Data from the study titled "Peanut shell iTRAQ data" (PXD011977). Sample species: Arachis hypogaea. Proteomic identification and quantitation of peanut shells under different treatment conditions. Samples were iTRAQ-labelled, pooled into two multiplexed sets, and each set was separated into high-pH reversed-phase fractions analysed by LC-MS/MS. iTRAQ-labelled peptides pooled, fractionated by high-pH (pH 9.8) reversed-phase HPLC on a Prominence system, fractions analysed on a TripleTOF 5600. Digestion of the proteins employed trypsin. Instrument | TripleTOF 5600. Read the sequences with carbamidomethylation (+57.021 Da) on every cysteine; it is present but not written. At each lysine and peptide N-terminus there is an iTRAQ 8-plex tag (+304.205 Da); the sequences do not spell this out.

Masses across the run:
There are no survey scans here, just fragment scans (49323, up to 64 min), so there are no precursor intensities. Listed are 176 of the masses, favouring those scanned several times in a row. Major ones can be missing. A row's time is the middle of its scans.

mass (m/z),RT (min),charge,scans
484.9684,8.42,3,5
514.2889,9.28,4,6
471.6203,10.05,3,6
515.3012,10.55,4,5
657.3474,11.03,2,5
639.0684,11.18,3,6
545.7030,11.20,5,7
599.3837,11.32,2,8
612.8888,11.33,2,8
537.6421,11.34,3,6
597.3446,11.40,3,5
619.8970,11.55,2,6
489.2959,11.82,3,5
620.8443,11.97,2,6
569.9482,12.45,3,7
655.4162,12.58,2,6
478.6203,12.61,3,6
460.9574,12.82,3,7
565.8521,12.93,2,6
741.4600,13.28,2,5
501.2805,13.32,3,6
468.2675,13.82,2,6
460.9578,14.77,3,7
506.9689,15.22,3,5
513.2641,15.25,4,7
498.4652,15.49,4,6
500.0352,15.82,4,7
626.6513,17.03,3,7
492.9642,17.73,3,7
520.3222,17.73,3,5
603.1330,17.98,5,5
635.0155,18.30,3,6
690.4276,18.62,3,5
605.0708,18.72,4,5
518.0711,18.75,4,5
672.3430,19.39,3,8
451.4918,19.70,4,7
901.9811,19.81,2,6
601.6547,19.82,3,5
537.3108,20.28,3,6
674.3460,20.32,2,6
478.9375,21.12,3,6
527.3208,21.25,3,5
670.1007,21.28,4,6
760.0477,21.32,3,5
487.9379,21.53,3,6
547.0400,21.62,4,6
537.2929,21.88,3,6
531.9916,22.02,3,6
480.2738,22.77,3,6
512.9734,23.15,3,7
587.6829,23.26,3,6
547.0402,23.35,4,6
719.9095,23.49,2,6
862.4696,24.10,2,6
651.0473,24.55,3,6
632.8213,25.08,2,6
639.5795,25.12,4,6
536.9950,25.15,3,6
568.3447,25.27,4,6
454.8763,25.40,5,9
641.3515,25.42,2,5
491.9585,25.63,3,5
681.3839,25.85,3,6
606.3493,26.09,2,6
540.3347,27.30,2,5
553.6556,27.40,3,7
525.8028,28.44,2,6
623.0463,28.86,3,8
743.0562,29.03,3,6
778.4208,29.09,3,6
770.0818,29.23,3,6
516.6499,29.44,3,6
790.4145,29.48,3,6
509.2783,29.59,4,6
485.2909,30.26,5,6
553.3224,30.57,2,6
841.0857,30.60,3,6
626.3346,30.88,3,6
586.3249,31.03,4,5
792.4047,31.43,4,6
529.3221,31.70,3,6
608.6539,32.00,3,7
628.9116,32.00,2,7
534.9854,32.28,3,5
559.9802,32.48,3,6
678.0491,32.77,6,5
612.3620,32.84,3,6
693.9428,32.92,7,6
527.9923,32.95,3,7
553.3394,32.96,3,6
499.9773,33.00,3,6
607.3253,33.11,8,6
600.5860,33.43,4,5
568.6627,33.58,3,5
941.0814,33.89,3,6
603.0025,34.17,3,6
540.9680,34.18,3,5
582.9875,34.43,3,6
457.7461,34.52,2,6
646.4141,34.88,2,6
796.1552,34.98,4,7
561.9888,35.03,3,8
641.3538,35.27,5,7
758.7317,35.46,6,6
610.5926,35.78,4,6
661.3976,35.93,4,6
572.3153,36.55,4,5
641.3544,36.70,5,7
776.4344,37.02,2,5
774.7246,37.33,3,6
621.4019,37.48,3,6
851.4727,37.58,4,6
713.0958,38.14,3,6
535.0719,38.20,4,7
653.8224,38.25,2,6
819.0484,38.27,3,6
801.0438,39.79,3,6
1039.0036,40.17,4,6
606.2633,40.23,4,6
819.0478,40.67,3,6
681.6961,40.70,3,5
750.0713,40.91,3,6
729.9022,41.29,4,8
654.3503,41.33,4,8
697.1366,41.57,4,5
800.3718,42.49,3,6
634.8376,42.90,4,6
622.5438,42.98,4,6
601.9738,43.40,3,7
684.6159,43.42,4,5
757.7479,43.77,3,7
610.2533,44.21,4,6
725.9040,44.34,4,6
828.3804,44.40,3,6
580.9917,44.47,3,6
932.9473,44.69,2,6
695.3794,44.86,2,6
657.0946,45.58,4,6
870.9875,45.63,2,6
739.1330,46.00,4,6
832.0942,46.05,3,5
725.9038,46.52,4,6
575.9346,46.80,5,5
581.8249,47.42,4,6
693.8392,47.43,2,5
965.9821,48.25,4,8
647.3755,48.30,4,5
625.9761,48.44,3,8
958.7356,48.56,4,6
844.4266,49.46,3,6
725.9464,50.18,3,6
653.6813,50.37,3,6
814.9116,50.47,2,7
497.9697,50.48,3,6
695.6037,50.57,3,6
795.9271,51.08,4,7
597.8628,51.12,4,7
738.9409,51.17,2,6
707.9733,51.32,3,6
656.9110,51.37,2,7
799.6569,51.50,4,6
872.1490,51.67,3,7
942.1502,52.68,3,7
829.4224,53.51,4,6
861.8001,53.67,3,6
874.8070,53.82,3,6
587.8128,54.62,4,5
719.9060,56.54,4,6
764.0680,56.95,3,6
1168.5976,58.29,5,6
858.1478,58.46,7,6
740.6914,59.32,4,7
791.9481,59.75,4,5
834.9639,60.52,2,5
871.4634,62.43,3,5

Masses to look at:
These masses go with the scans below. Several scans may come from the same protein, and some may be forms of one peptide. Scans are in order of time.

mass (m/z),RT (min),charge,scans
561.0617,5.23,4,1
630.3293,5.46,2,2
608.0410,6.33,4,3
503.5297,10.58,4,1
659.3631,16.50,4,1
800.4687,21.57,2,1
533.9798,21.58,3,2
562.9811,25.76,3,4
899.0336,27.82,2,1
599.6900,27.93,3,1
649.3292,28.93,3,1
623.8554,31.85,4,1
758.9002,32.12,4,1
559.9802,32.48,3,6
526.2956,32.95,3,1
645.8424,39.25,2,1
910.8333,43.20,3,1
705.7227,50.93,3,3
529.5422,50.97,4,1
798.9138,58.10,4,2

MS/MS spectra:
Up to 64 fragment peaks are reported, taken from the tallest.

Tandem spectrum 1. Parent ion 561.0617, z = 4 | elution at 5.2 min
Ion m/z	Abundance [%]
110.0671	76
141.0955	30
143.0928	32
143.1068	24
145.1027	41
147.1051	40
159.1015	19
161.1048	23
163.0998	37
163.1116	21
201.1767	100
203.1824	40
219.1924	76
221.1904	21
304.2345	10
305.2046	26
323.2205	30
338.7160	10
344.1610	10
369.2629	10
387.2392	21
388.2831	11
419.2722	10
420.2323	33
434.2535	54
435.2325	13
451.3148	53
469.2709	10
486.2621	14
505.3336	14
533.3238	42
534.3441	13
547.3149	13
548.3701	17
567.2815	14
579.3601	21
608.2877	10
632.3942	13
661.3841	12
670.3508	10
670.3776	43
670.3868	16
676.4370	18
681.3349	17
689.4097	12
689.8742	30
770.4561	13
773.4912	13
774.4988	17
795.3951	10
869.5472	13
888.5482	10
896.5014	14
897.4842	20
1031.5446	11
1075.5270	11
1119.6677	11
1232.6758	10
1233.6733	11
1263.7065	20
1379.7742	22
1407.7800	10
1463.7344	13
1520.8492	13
Putative peptide: EVHVQVTHSM[Oxidation]PPQK
Estimated confidence: 90%
Next best: none found
Source protein: Acyl-[acyl-carrier-protein] desaturase (SAD1-1, E9JSA8)
Assignments: y3++ = 338.7160 | y4++ = 387.2392 | b1+ = 434.2535 | y1+ = 451.3148 | a2+ = 505.3336 | b2+ = 533.3238 | b3+ = 670.3868 | y3+ = 676.4370 | y4+ = 773.4912

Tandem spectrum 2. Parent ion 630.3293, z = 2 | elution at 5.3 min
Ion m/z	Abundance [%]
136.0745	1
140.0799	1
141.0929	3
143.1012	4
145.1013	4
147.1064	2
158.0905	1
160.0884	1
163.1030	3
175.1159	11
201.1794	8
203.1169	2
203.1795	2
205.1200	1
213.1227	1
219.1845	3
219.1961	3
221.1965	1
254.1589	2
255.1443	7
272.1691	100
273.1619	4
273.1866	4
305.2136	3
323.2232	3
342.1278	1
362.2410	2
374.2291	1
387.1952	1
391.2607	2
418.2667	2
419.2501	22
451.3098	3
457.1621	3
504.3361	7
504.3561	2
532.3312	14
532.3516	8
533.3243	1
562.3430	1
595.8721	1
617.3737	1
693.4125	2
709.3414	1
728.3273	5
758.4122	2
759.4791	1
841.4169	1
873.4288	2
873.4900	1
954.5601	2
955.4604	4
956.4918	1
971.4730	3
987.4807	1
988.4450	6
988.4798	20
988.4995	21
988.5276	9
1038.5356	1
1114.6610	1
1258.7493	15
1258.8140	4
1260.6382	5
Putative peptide: NIPEDDPR
Estimated confidence: 50%
Next best: none found
Source protein: H(+)-exporting diphosphatase (Ahy_A09g046664, A0A445BQJ6), if the peptide is right
Assignments: y1-NH3+ = 158.0905 | y1+ = 175.1159 | y2-H2O+ = 254.1589 | y2-NH3+ = 255.1443 | y2+ = 272.1691 | int PED = 342.1278 | y3+ = 387.1952 | a1+ = 391.2607 | b1+ = 419.2501 | a2+ = 504.3361 | b2+ = 532.3312 | y6+ = 728.3273 | y7+ = 841.4169 | b6-NH3+ = 971.4730 | b6+ = 988.4798

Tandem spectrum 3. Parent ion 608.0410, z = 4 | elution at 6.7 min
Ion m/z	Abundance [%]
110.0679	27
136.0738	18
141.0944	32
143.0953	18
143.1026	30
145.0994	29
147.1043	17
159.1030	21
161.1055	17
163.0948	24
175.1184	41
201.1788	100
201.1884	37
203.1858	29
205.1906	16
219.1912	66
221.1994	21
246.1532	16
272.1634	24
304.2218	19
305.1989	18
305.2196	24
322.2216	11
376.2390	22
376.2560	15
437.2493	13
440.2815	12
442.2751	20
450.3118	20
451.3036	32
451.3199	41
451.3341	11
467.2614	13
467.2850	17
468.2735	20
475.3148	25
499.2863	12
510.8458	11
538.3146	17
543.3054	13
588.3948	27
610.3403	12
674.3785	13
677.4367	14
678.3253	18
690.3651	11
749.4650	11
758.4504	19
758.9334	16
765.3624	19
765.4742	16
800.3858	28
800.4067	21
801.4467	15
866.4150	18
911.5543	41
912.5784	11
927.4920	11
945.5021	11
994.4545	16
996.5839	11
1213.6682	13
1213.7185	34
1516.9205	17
Putative peptide: HTPGTFTNQM[Oxidation]QTSYNEPR
Estimated confidence: 90%
Next best: none found
Source protein: Small ribosomal subunit protein uS2 (Ahy_A02g009213, A0A445EGC9)
Assignments: Imm-Y = 136.0738 | y1+ = 175.1184 | b2++ = 272.1634 | b1+ = 442.2751 | y5+ = 678.3253 | y6+ = 765.3624 | y7+ = 866.4150 | b6-H2O+ = 927.4920 | b6+ = 945.5021 | y8+ = 994.4545

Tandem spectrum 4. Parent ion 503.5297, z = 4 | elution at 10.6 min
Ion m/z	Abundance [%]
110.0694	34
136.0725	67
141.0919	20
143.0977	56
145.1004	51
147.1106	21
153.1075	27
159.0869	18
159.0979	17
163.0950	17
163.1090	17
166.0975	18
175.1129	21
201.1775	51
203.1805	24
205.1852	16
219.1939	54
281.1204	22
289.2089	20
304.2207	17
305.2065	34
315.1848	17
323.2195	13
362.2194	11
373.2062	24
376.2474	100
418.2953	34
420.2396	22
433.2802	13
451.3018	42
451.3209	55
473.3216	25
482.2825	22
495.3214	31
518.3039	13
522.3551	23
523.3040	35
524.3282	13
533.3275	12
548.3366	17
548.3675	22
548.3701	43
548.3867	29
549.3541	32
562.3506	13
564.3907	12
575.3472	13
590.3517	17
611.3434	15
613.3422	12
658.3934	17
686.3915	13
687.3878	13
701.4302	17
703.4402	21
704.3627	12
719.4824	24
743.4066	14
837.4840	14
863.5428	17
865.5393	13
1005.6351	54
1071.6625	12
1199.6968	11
Putative peptide: unidentified

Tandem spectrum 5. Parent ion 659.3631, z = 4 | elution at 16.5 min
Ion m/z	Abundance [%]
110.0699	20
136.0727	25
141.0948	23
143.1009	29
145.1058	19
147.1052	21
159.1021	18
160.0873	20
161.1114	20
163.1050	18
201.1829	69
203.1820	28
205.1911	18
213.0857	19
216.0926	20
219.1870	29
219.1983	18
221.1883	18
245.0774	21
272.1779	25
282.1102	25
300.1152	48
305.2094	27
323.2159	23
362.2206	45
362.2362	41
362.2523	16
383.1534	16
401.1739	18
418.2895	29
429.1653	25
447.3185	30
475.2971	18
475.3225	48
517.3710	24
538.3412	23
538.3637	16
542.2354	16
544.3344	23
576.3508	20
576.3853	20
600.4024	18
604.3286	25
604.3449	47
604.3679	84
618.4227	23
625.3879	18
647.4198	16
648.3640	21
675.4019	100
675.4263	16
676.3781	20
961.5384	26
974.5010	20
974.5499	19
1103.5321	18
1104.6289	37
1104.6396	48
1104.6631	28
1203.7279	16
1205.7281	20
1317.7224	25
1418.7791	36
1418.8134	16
Putative peptide: GIEAPSDELTNVGQTNKPR
Estimated confidence: 99%
Next best: none found
Source protein: Golgin-84 (Ahy_A05g023250, A0A445D2T1)
Assignments: y2+ = 272.1779 | b1+ = 362.2362 | int PSDE = 429.1653 | a2+ = 447.3185 | b2+ = 475.3225 | b3+ = 604.3679 | b4+ = 675.4019 | b7+ = 974.5010 | b8+ = 1103.5321 | y7+ = 1104.6396 | y8+ = 1203.7279 | p++ = 1317.7224 | y10+ = 1418.8134

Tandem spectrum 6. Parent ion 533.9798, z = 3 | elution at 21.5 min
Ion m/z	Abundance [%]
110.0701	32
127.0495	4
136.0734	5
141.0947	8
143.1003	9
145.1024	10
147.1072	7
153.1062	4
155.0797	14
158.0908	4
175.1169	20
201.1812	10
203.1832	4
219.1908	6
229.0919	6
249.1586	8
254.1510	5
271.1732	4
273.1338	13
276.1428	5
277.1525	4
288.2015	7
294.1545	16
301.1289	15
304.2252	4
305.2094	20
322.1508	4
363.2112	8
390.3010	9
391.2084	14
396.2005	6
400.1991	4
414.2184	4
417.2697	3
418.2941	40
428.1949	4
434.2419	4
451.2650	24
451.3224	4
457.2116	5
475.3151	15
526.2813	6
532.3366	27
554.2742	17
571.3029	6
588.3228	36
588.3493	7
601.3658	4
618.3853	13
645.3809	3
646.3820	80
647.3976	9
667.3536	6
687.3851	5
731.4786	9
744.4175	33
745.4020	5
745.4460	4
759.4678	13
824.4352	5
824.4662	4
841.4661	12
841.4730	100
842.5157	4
Putative peptide: IGGNLPGVHYIR
Estimated confidence: 99%
Next best: none found
Source protein: monodehydroascorbate reductase (NADH) (Ahy_B03g064228, A0A444ZZ66)
Assignments: Imm-H = 110.0701 | Imm-Y = 136.0734 | int PG = 155.0797 | y1-NH3+ = 158.0908 | y1+ = 175.1169 | int GGN = 229.0919 | int YI-CO = 249.1586 | int PGV = 254.1510 | y2-NH3+ = 271.1732 | int HY-CO = 273.1338 | int YI = 277.1525 | y2+ = 288.2015 | int GVH = 294.1545 | int HY = 301.1289 | cleaved tag = 305.2094 | a1+ = 390.3010 | int PGVH = 391.2084 | int VHY = 400.1991 | b1+ = 418.2941 | y3-NH3+ = 434.2419 | y3+ = 451.2650 | b2+ = 475.3151 | y9-NH3++ = 526.2813 | b3+ = 532.3366 | y4-NH3+ = 571.3029 | y4+ = 588.3228 | a4+ = 618.3853 | b4+ = 646.3820 | int PGVHYI = 667.3536 | y5+ = 687.3851 | y6+ = 744.4175 | b5+ = 759.4678 | y7-NH3+ = 824.4352 | y7+ = 841.4661

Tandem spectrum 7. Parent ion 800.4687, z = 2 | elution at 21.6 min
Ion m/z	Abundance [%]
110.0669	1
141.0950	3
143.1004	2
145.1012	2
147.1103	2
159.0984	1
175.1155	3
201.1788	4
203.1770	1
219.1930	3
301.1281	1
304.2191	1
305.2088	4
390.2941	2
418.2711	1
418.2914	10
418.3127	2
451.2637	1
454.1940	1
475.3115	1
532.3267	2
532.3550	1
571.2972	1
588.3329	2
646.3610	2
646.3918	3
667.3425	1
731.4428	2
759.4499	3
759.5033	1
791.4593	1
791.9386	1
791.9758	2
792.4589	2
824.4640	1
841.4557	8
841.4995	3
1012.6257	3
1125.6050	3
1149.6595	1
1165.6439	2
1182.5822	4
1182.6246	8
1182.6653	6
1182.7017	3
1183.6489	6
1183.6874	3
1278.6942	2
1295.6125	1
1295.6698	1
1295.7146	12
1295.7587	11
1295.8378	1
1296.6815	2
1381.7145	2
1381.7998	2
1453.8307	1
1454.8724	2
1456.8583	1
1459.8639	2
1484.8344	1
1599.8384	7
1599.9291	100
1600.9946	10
Same neutral mass as scan 6, in a different charge state and at about the same time. The peaks in common include scan 6's b2+, b3+, b4+, b5+, y1+, y3+, y4+ and y7+.
Putative peptide: IGGNLPGVHYIR
Estimated confidence: 99%
Next best: none found
Source protein: monodehydroascorbate reductase (NADH) (Ahy_B03g064228, A0A444ZZ66)
Assignments: y1+ = 175.1155 | cleaved tag = 305.2088 | a1+ = 390.2941 | b1+ = 418.2914 | y3+ = 451.2637 | b2+ = 475.3115 | b3+ = 532.3267 | y4-NH3+ = 571.2972 | y4+ = 588.3329 | b4+ = 646.3918 | b5+ = 759.4499 | p-H2O++ = 791.4593 | p-NH3++ = 791.9386 | y7+ = 841.4557 | b8+ = 1012.6257 | y10+ = 1125.6050 | b9+ = 1149.6595 | y11+ = 1182.6246 | b10-NH3+ = 1295.7146

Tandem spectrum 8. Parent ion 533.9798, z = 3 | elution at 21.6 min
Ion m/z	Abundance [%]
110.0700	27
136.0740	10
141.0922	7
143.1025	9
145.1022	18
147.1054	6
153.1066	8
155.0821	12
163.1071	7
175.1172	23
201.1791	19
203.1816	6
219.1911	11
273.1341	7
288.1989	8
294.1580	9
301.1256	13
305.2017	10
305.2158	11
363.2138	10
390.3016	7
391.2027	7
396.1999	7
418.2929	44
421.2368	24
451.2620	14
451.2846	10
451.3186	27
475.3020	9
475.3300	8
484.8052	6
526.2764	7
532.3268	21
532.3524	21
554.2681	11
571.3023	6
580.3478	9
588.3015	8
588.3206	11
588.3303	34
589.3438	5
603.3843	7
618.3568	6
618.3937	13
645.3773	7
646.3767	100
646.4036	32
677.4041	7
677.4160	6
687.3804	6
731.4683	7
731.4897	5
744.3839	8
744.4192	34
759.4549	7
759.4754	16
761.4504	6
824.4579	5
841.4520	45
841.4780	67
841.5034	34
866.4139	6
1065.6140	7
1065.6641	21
The same precursor as scan 6 and at about the same time. The peaks in common include that scan's b5+, y1+, y2+, y3+, y4+, y5+, y6+ and y7+.
Putative peptide: IGGNLPGVHYIR
Estimated confidence: 99%
Next best: none found
Source protein: monodehydroascorbate reductase (NADH) (Ahy_B03g064228, A0A444ZZ66)
Assignments: Imm-H = 110.0700 | Imm-Y = 136.0740 | y1+ = 175.1172 | int HY-CO = 273.1341 | y2+ = 288.1989 | int HY = 301.1256 | a1+ = 390.3016 | int PGVH = 391.2027 | b1+ = 418.2929 | y7++ = 421.2368 | y3+ = 451.2620 | y9-NH3++ = 526.2764 | b3+ = 532.3268 | int PGVHY = 554.2681 | y4-NH3+ = 571.3023 | y4+ = 588.3206 | b4+ = 646.3767 | y5+ = 687.3804 | a5+ = 731.4683 | y6+ = 744.4192 | b5+ = 759.4754 | y7+ = 841.4780

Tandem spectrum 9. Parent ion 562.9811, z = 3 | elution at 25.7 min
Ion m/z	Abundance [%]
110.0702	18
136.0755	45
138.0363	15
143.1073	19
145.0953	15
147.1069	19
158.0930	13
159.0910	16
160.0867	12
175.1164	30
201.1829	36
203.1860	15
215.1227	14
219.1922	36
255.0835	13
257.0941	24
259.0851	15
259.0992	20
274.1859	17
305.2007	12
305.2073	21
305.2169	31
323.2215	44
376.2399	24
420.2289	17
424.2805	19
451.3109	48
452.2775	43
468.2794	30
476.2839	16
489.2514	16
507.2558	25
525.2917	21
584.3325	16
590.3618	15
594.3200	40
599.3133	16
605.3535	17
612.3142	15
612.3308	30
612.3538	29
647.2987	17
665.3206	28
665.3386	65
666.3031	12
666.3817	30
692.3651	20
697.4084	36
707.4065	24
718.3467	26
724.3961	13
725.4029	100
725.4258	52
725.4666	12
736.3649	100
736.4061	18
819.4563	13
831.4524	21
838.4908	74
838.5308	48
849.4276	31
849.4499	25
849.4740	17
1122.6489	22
Putative peptide: YGSLIIATGSSASR
Estimated confidence: 99%
Next best: none found
Source protein: monodehydroascorbate reductase (NADH) (Ahy_B03g064228, A0A444ZZ66)
Assignments: Imm-Y = 136.0755 | y1-NH3+ = 158.0930 | y1+ = 175.1164 | b1+ = 468.2794 | y5+ = 507.2558 | b2+ = 525.2917 | a3+ = 584.3325 | b3-H2O+ = 594.3200 | b3+ = 612.3308 | y7-H2O+ = 647.2987 | y7+ = 665.3206 | b4-H2O+ = 707.4065 | y8-H2O+ = 718.3467 | b4+ = 725.4029 | y8+ = 736.3649 | b5+ = 838.4908 | y9+ = 849.4499

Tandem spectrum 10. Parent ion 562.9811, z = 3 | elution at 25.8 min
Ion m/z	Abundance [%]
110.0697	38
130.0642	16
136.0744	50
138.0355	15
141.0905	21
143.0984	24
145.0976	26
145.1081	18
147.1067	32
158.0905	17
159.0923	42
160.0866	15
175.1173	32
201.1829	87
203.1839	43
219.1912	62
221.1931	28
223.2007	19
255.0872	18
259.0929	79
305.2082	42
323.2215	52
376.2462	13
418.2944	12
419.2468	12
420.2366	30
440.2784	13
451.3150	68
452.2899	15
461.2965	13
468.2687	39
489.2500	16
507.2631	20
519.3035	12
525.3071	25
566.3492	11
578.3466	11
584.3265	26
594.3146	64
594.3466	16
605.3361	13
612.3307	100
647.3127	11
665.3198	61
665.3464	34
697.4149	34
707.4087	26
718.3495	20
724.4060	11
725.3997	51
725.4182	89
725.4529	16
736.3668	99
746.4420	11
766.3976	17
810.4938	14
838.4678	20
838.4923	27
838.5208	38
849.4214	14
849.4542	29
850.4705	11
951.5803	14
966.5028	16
The same precursor as scan 9 and at about the same time. The peaks in common include that scan's b1+, b3+, b4+, b5+, y1+, y7+, y8+ and y9+.
Putative peptide: YGSLIIATGSSASR
Estimated confidence: 99%
Next best: none found
Source protein: monodehydroascorbate reductase (NADH) (Ahy_B03g064228, A0A444ZZ66)
Assignments: Imm-Y = 136.0744 | y1-NH3+ = 158.0905 | y1+ = 175.1173 | a1+ = 440.2784 | b1+ = 468.2687 | y5-H2O+ = 489.2500 | b2+ = 525.3071 | a3+ = 584.3265 | b3-H2O+ = 594.3146 | b3+ = 612.3307 | y7-H2O+ = 647.3127 | y7+ = 665.3198 | a4+ = 697.4149 | b4-H2O+ = 707.4087 | y8-H2O+ = 718.3495 | b4+ = 725.4182 | y8+ = 736.3668 | b5+ = 838.4923 | y9+ = 849.4542 | b6+ = 951.5803

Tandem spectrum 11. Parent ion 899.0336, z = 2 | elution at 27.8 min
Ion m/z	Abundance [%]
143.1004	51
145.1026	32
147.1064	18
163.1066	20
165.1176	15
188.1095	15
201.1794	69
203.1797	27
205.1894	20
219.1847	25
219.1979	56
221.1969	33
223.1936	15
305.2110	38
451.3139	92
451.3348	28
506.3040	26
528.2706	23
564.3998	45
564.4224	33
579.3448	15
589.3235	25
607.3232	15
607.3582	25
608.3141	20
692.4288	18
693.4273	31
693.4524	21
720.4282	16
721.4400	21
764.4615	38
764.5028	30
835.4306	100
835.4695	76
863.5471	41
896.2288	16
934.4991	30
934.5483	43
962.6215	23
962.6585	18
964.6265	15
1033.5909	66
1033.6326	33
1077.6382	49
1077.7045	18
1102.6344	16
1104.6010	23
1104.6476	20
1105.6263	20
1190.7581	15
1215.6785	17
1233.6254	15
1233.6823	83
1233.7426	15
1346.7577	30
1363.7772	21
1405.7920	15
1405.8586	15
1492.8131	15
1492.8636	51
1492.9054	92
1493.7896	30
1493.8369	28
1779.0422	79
Putative peptide: SNTIDVVAEIK
Estimated confidence: 99%
Next best: none found
Source protein: NAD-dependent epimerase/dehydratase domain-containing protein (Ahy_Scaffold1g107400, A0A444WVP5)
Assignments: cleaved tag = 305.2110 | y1+ = 451.3139 | y2+ = 564.3998 | a3+ = 579.3448 | b3-H2O+ = 589.3235 | b3+ = 607.3232 | y3+ = 693.4524 | b4+ = 720.4282 | b5+ = 835.4306 | y5+ = 863.5471 | b6+ = 934.4991 | y6+ = 962.6215 | b7+ = 1033.5909 | y7+ = 1077.6382 | b8+ = 1104.6010 | b9+ = 1233.6823 | b10+ = 1346.7577

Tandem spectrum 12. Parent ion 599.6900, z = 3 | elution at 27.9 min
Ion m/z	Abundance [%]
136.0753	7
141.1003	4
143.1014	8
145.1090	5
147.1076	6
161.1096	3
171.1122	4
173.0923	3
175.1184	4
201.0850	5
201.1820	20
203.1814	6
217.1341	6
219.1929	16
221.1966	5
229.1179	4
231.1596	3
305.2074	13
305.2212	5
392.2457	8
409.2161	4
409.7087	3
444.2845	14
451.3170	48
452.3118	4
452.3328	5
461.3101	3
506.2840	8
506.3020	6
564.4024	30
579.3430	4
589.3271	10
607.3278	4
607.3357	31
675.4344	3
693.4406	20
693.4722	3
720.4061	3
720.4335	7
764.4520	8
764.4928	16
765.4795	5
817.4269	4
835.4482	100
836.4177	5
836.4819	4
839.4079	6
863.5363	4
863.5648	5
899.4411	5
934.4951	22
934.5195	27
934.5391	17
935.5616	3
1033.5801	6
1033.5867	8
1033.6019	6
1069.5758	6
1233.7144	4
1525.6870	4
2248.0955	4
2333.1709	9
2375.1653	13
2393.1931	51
Same neutral mass as scan 11, at another charge and at about the same time. Recurring here: that scan's b3+, b5+, b6+, b7+, y1+, y2+, y3+ and y5+.
Putative peptide: SNTIDVVAEIK
Estimated confidence: 99%
Next best: none found
Source protein: NAD-dependent epimerase/dehydratase domain-containing protein (Ahy_Scaffold1g107400, A0A444WVP5)
Assignments: int VA = 171.1122 | int AE-CO = 173.0923 | int AE = 201.0850 | int ID = 229.1179 | b1+ = 392.2457 | y1+ = 451.3170 | b2+ = 506.2840 | y2+ = 564.4024 | a3+ = 579.3430 | b3-H2O+ = 589.3271 | b3+ = 607.3357 | y3-H2O+ = 675.4344 | y3+ = 693.4406 | b4+ = 720.4061 | y4+ = 764.4928 | b5-H2O+ = 817.4269 | b5+ = 835.4482 | y5+ = 863.5363 | b6+ = 934.5195 | b7+ = 1033.5801

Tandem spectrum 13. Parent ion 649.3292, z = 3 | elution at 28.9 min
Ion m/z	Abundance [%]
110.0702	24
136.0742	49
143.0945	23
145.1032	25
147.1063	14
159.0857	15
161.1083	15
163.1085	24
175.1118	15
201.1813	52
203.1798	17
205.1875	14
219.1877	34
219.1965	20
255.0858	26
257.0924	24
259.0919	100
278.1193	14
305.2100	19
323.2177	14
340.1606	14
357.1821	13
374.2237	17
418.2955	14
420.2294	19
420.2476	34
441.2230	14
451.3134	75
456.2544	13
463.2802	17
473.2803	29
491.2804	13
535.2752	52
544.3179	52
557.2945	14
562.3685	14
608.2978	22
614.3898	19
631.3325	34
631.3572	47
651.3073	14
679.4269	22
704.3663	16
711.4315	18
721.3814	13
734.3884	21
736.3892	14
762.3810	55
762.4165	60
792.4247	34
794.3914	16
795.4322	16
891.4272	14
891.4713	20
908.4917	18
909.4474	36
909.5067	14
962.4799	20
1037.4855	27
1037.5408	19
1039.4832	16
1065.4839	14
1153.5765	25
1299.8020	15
Putative peptide: DDNLFENYSAVAQR
Estimated confidence: 99%
Next best: none found
Source protein: Acyl-[acyl-carrier-protein] desaturase (SAD1-1, E9JSA8)
Assignments: Imm-Y = 136.0742 | cleaved tag = 305.2100 | y3-NH3+ = 357.1821 | b1+ = 420.2476 | y4-NH3+ = 456.2544 | y4+ = 473.2803 | b2+ = 535.2752 | y5+ = 544.3179 | y6+ = 631.3572 | b4+ = 762.3810 | y8-NH3+ = 891.4272 | b5+ = 909.4474 | y9+ = 1037.4855

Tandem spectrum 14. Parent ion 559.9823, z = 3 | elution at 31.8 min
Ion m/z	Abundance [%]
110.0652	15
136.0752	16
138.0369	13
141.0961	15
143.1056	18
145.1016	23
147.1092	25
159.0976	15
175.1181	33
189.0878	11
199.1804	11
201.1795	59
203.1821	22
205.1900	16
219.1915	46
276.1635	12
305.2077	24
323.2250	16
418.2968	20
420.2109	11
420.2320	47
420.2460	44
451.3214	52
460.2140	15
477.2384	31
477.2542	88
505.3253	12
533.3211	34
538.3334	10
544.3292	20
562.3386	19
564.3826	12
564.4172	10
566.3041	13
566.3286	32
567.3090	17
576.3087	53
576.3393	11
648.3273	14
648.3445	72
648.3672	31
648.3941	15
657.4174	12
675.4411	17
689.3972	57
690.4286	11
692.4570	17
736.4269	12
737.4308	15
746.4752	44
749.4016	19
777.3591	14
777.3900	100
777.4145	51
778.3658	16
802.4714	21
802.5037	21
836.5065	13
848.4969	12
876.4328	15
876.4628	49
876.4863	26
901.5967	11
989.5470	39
Putative peptide: DIDEVILVGGSTR
Estimated confidence: 99%
Next best: none found
Source protein: Uncharacterized protein (Ahy_B04g069270, A0A444ZC42)
Assignments: y1+ = 175.1181 | y2+ = 276.1635 | b1+ = 420.2460 | y5-NH3+ = 460.2140 | y5+ = 477.2384 | a2+ = 505.3253 | b2+ = 533.3211 | y6+ = 576.3087 | b3+ = 648.3445 | y7+ = 689.3972 | b4+ = 777.3900 | y8+ = 802.4714 | b5+ = 876.4628 | b6+ = 989.5470

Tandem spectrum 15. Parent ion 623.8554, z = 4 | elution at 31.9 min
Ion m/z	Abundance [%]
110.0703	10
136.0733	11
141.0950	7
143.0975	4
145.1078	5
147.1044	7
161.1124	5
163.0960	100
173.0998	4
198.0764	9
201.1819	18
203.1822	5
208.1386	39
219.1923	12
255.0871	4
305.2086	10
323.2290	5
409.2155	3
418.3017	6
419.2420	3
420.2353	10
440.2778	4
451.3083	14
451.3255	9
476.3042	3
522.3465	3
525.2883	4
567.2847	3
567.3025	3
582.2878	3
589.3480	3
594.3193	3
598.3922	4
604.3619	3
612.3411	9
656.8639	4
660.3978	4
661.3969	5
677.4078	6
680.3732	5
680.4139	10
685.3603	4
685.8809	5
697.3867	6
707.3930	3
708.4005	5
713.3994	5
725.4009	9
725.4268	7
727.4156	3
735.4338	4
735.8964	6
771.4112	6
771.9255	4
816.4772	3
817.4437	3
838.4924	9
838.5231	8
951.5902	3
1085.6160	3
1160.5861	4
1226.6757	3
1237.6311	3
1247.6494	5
Compared with scan 9, the neutral mass is about 805.47 Da heavier. The peaks in common include scan 9's b2+, b3+, b4+ and b5+.
Putative peptide: YGSLIIATGSSASRFPEK
Estimated confidence: 99%
Next best: none found
Source protein: monodehydroascorbate reductase (NADH) (Ahy_B03g064228, A0A444ZZ66)
Assignments: Imm-Y = 136.0733 | cleaved tag = 305.2086 | a1+ = 440.2778 | y1+ = 451.3255 | b2+ = 525.2883 | b3-H2O+ = 594.3193 | b3+ = 612.3411 | y9++ = 656.8639 | y3-NH3+ = 660.3978 | y3+ = 677.4078 | y10++ = 685.3603 | b4-H2O+ = 707.3930 | b4+ = 725.4009 | y11++ = 735.8964 | y12++ = 771.4112 | b5+ = 838.4924 | b6+ = 951.5902

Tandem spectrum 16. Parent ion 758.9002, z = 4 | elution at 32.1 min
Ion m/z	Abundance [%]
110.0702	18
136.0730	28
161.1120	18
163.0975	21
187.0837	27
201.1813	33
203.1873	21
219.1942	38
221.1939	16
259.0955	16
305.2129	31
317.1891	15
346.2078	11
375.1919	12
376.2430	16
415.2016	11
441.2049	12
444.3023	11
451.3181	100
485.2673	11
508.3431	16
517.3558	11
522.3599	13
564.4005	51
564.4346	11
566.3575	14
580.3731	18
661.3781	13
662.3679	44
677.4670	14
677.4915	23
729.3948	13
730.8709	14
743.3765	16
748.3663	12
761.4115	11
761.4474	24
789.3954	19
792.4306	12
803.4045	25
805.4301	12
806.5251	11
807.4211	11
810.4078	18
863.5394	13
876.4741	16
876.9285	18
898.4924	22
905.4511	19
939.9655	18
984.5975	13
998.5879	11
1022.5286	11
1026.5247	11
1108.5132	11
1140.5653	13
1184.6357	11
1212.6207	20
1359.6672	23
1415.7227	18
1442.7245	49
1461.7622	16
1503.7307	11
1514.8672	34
Putative peptide: ELDVHANEFTYEGSVSSGEILK
Estimated confidence: 99%
Next best: none found
Source protein: Thiaminase-2/PQQC domain-containing protein (Ahy_A09g044366, A0A445BK64)
Assignments: Imm-H = 110.0702 | Imm-Y = 136.0730 | cleaved tag = 305.2129 | y1+ = 451.3181 | b6++ = 485.2673 | y2+ = 564.4005 | b3+ = 662.3679 | y3+ = 677.4915 | b10++ = 730.8709 | b4+ = 761.4474 | b11-H2O++ = 803.4045 | y4+ = 806.5251 | y5+ = 863.5394 | b12++ = 876.9285 | b5+ = 898.4924 | b13++ = 905.4511 | b8+ = 1212.6207 | b9+ = 1359.6672 | b10-H2O+ = 1442.7245

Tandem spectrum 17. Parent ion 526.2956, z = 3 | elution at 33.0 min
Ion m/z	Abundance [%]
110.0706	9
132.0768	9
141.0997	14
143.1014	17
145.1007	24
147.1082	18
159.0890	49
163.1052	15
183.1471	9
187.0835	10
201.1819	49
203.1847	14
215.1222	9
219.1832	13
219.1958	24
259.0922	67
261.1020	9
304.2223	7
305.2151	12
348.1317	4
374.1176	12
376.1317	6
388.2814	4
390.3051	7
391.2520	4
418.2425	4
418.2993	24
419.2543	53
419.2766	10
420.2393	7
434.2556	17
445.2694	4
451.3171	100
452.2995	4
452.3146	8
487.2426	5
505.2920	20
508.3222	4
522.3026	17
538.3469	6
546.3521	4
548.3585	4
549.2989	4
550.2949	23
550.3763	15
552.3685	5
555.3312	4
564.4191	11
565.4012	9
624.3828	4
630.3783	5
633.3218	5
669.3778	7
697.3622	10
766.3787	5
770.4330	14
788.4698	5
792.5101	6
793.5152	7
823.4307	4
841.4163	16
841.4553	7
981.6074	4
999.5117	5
Putative peptide: NMFSGWVK
Estimated confidence: 99%
Next best: none found
Source protein: NERD domain-containing protein (Ahy_A05g024892, A0A445D712)
Assignments: Imm-W = 159.0890 | b1+ = 419.2543 | y1+ = 451.3171 | y6-H2O++ = 505.2920 | a2+ = 522.3026 | b2+ = 550.2949 | b3+ = 697.3622 | b4-H2O+ = 766.3787 | b5+ = 841.4163

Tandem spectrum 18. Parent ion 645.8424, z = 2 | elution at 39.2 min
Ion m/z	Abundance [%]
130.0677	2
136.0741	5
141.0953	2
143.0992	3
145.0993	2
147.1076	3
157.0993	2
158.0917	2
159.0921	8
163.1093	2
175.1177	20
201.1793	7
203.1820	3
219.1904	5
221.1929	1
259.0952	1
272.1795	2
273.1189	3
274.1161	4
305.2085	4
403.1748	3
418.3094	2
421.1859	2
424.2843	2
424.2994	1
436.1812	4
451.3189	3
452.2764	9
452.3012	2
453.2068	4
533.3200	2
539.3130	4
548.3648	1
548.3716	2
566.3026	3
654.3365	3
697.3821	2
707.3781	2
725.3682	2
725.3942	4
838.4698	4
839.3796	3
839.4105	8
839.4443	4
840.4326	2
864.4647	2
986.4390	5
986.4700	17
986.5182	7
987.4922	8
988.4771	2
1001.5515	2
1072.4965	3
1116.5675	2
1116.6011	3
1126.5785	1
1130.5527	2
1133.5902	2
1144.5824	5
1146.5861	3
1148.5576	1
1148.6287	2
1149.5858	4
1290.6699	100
Putative peptide: FSWIYDR
Estimated confidence: 99%
Next best: none found
Source protein: Acyl-[acyl-carrier-protein] desaturase (SAD1-1, E9JSA8)
Assignments: Imm-Y = 136.0741 | y1-NH3+ = 158.0917 | Imm-W = 159.0921 | y1+ = 175.1177 | y2-NH3+ = 273.1189 | a1+ = 424.2843 | y3-NH3+ = 436.1812 | b1+ = 452.2764 | y3+ = 453.2068 | b2+ = 539.3130 | y4+ = 566.3026 | b3-H2O+ = 707.3781 | b3+ = 725.3942 | b4+ = 838.4698 | y6+ = 839.4105 | b5+ = 1001.5515 | b6+ = 1116.5675

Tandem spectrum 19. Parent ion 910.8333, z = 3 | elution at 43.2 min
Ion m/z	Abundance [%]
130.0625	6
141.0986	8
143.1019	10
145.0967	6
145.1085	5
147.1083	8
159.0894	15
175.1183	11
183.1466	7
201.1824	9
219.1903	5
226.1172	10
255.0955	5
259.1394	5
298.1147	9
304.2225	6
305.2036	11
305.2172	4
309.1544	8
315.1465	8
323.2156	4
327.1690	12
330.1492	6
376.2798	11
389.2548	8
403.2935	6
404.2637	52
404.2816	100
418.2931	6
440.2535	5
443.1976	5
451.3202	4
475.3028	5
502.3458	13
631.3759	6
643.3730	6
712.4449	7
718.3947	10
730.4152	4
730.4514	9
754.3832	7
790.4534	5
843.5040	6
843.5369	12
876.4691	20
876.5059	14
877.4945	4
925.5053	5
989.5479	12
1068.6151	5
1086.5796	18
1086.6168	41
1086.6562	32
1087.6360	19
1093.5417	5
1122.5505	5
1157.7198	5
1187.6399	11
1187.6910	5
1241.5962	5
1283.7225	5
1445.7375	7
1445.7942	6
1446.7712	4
Putative peptide: VPQTIWQQGSNTPLSASEIITR
Estimated confidence: 99%
Next best: none found
Source protein: O-methyltransferase domain-containing protein (Ahy_B10g104423, A0A444X5Q8)
Assignments: Imm-W = 159.0894 | y1+ = 175.1183 | y2-NH3+ = 259.1394 | a1+ = 376.2798 | y3+ = 389.2548 | b1+ = 404.2816 | y5+ = 631.3759 | b4+ = 730.4514 | int PQTIWQ = 754.3832 | b5+ = 843.5369 | y8+ = 876.4691 | y9+ = 989.5479 | y10-H2O+ = 1068.6151 | y10+ = 1086.6168 | y11+ = 1187.6399 | y14+ = 1445.7375

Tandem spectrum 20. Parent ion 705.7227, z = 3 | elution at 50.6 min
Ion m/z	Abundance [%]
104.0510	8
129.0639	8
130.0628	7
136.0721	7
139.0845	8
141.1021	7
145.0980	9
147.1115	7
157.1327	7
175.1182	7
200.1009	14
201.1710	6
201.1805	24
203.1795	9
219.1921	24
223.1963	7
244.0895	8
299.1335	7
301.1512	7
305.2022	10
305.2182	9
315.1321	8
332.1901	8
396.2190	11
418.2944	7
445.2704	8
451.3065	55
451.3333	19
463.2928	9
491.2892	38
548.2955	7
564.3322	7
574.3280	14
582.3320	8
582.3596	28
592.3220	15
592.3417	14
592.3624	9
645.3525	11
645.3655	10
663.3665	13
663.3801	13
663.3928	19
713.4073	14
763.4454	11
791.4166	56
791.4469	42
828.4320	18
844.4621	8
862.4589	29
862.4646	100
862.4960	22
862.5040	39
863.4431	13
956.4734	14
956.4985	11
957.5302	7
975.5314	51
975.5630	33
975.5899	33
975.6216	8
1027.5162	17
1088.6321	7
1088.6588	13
Putative peptide: WTAQALLAGADMMK
Estimated confidence: 99%
Next best: none found
Source protein: Eukaryotic translation initiation factor 3 subunit D (Ahy_A10g051089, A0A444WYH7)
Assignments: Imm-M = 104.0510 | int TAQ = 301.1512 | int AGAD = 315.1321 | a1+ = 463.2928 | b1+ = 491.2892 | b2-H2O+ = 574.3280 | y2+ = 582.3596 | b2+ = 592.3417 | b3-H2O+ = 645.3655 | b3+ = 663.3801 | y3+ = 713.4073 | a4+ = 763.4454 | b4+ = 791.4469 | y4+ = 828.4320 | b5-H2O+ = 844.4621 | b5+ = 862.4646 | y6+ = 956.4734 | b6-H2O+ = 957.5302 | b6+ = 975.5630 | y7+ = 1027.5162 | b7+ = 1088.6321

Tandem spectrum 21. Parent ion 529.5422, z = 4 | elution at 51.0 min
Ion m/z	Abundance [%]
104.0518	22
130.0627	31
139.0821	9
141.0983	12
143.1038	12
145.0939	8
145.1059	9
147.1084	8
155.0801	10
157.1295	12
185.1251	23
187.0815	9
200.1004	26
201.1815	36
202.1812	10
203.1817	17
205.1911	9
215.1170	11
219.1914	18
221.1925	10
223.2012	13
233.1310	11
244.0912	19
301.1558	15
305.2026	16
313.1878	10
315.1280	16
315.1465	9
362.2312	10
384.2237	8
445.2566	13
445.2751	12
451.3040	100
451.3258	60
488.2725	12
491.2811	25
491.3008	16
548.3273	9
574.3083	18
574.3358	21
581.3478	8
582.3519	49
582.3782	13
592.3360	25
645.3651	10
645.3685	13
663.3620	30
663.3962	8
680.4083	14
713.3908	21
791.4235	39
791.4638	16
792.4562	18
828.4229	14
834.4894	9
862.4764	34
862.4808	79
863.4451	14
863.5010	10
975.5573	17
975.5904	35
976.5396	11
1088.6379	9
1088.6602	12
Same neutral mass as scan 20, in a different charge state and at about the same time. The peaks in common include scan 20's b1+, b2+, b5+, b6+, b7+, y2+, y3+ and y4+.
Putative peptide: WTAQALLAGADMMK
Estimated confidence: 99%
Next best: none found
Source protein: Eukaryotic translation initiation factor 3 subunit D (Ahy_A10g051089, A0A444WYH7)
Assignments: Imm-M = 104.0518 | int AGA = 200.1004 | int GAD = 244.0912 | int QAL = 313.1878 | int AGAD = 315.1280 | int AQAL = 384.2237 | y1+ = 451.3258 | b1+ = 491.3008 | b2-H2O+ = 574.3358 | y2+ = 582.3519 | b2+ = 592.3360 | b3-H2O+ = 645.3651 | y3+ = 713.3908 | b4+ = 791.4235 | y4+ = 828.4229 | b5+ = 862.4764 | b6+ = 975.5573 | b7+ = 1088.6379

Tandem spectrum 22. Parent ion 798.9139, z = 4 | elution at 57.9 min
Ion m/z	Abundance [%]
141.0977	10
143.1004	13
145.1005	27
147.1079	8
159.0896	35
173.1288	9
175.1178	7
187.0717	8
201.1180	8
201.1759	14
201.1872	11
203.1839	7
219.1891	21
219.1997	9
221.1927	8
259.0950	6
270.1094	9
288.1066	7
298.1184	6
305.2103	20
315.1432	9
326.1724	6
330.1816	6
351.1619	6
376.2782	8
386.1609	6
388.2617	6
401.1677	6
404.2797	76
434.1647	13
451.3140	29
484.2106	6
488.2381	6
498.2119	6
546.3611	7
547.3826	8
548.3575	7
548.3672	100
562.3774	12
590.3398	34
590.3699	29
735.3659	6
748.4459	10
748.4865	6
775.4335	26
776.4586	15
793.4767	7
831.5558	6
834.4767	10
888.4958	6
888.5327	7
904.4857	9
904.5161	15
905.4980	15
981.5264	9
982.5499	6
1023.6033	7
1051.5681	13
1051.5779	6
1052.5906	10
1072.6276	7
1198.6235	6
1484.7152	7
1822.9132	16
Putative peptide: VWWQFFGDNVGETVEIGNFDPK
Estimated confidence: 90%
Next best: none found
Source protein: monodehydroascorbate reductase (NADH) (Ahy_B03g064228, A0A444ZZ66)
Assignments: Imm-W = 159.0896 | cleaved tag = 305.2103 | a1+ = 376.2782 | b1+ = 404.2797 | int FGDN = 434.1647 | y1+ = 451.3140 | y2+ = 548.3672 | a3+ = 748.4459 | b4+ = 904.4857 | y6+ = 981.5264 | b5+ = 1051.5681 | b6+ = 1198.6235 | b9+ = 1484.7152 | y14+ = 1822.9132

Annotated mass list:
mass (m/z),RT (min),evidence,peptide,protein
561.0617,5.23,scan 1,EVHVQVTHSM[Oxidation]PPQK,SAD1-1
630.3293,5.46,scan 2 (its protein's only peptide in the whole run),NIPEDDPR (uncertain),"H(+)-exporting diphosphatase (A0A445BQJ6), if the peptide is right (rests on one peptide)"
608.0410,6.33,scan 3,HTPGTFTNQM[Oxidation]QTSYNEPR,Small ribosomal subunit protein uS2 (A0A445EGC9)
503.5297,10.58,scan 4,unknown,-
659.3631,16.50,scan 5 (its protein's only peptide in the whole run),GIEAPSDELTNVGQTNKPR,Golgin-84 (A0A445D2T1) (rests on one peptide)
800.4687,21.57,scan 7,IGGNLPGVHYIR,monodehydroascorbate reductase (NADH) (A0A444ZZ66)
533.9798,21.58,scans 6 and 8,IGGNLPGVHYIR,monodehydroascorbate reductase (NADH) (A0A444ZZ66)
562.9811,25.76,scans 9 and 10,YGSLIIATGSSASR,monodehydroascorbate reductase (NADH) (A0A444ZZ66)
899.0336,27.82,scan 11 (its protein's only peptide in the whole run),SNTIDVVAEIK,NAD-dependent epimerase/dehydratase domain-containing protein (A0A444WVP5) (rests on one peptide)
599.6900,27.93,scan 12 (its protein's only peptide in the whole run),SNTIDVVAEIK,NAD-dependent epimerase/dehydratase domain-containing protein (A0A444WVP5) (rests on one peptide)
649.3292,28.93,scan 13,DDNLFENYSAVAQR,SAD1-1
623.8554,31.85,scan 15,YGSLIIATGSSASRFPEK,monodehydroascorbate reductase (NADH) (A0A444ZZ66)
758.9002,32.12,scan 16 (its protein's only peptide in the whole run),ELDVHANEFTYEGSVSSGEILK,Thiaminase-2/PQQC domain-containing protein (A0A445BK64) (rests on one peptide)
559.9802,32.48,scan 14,DIDEVILVGGSTR,Uncharacterized protein (A0A444ZC42)
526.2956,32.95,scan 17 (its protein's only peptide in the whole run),NMFSGWVK,NERD domain-containing protein (A0A445D712) (rests on one peptide)
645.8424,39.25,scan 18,FSWIYDR,SAD1-1
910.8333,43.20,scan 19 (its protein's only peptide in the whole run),VPQTIWQQGSNTPLSASEIITR,O-methyltransferase domain-containing protein (A0A444X5Q8) (rests on one peptide)
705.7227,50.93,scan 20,WTAQALLAGADMMK,Eukaryotic translation initiation factor 3 subunit D (A0A444WYH7)
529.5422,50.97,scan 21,WTAQALLAGADMMK,Eukaryotic translation initiation factor 3 subunit D (A0A444WYH7)
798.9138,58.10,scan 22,VWWQFFGDNVGETVEIGNFDPK,monodehydroascorbate reductase (NADH) (A0A444ZZ66)

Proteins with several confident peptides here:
- Scans 1, 13 and 18: 3 peptides of Acyl-[acyl-carrier-protein] desaturase (SAD1-1, E9JSA8). These scans cover residues 66-79, 318-331 and 396-402 of its 406 residues.
- Scans 6, 7, 8, 9, 10, 15 and 22: 4 peptides of monodehydroascorbate reductase (NADH) (Ahy_B03g064228, A0A444ZZ66). These scans cover residues 172-201 and 411-432 of its 497 residues.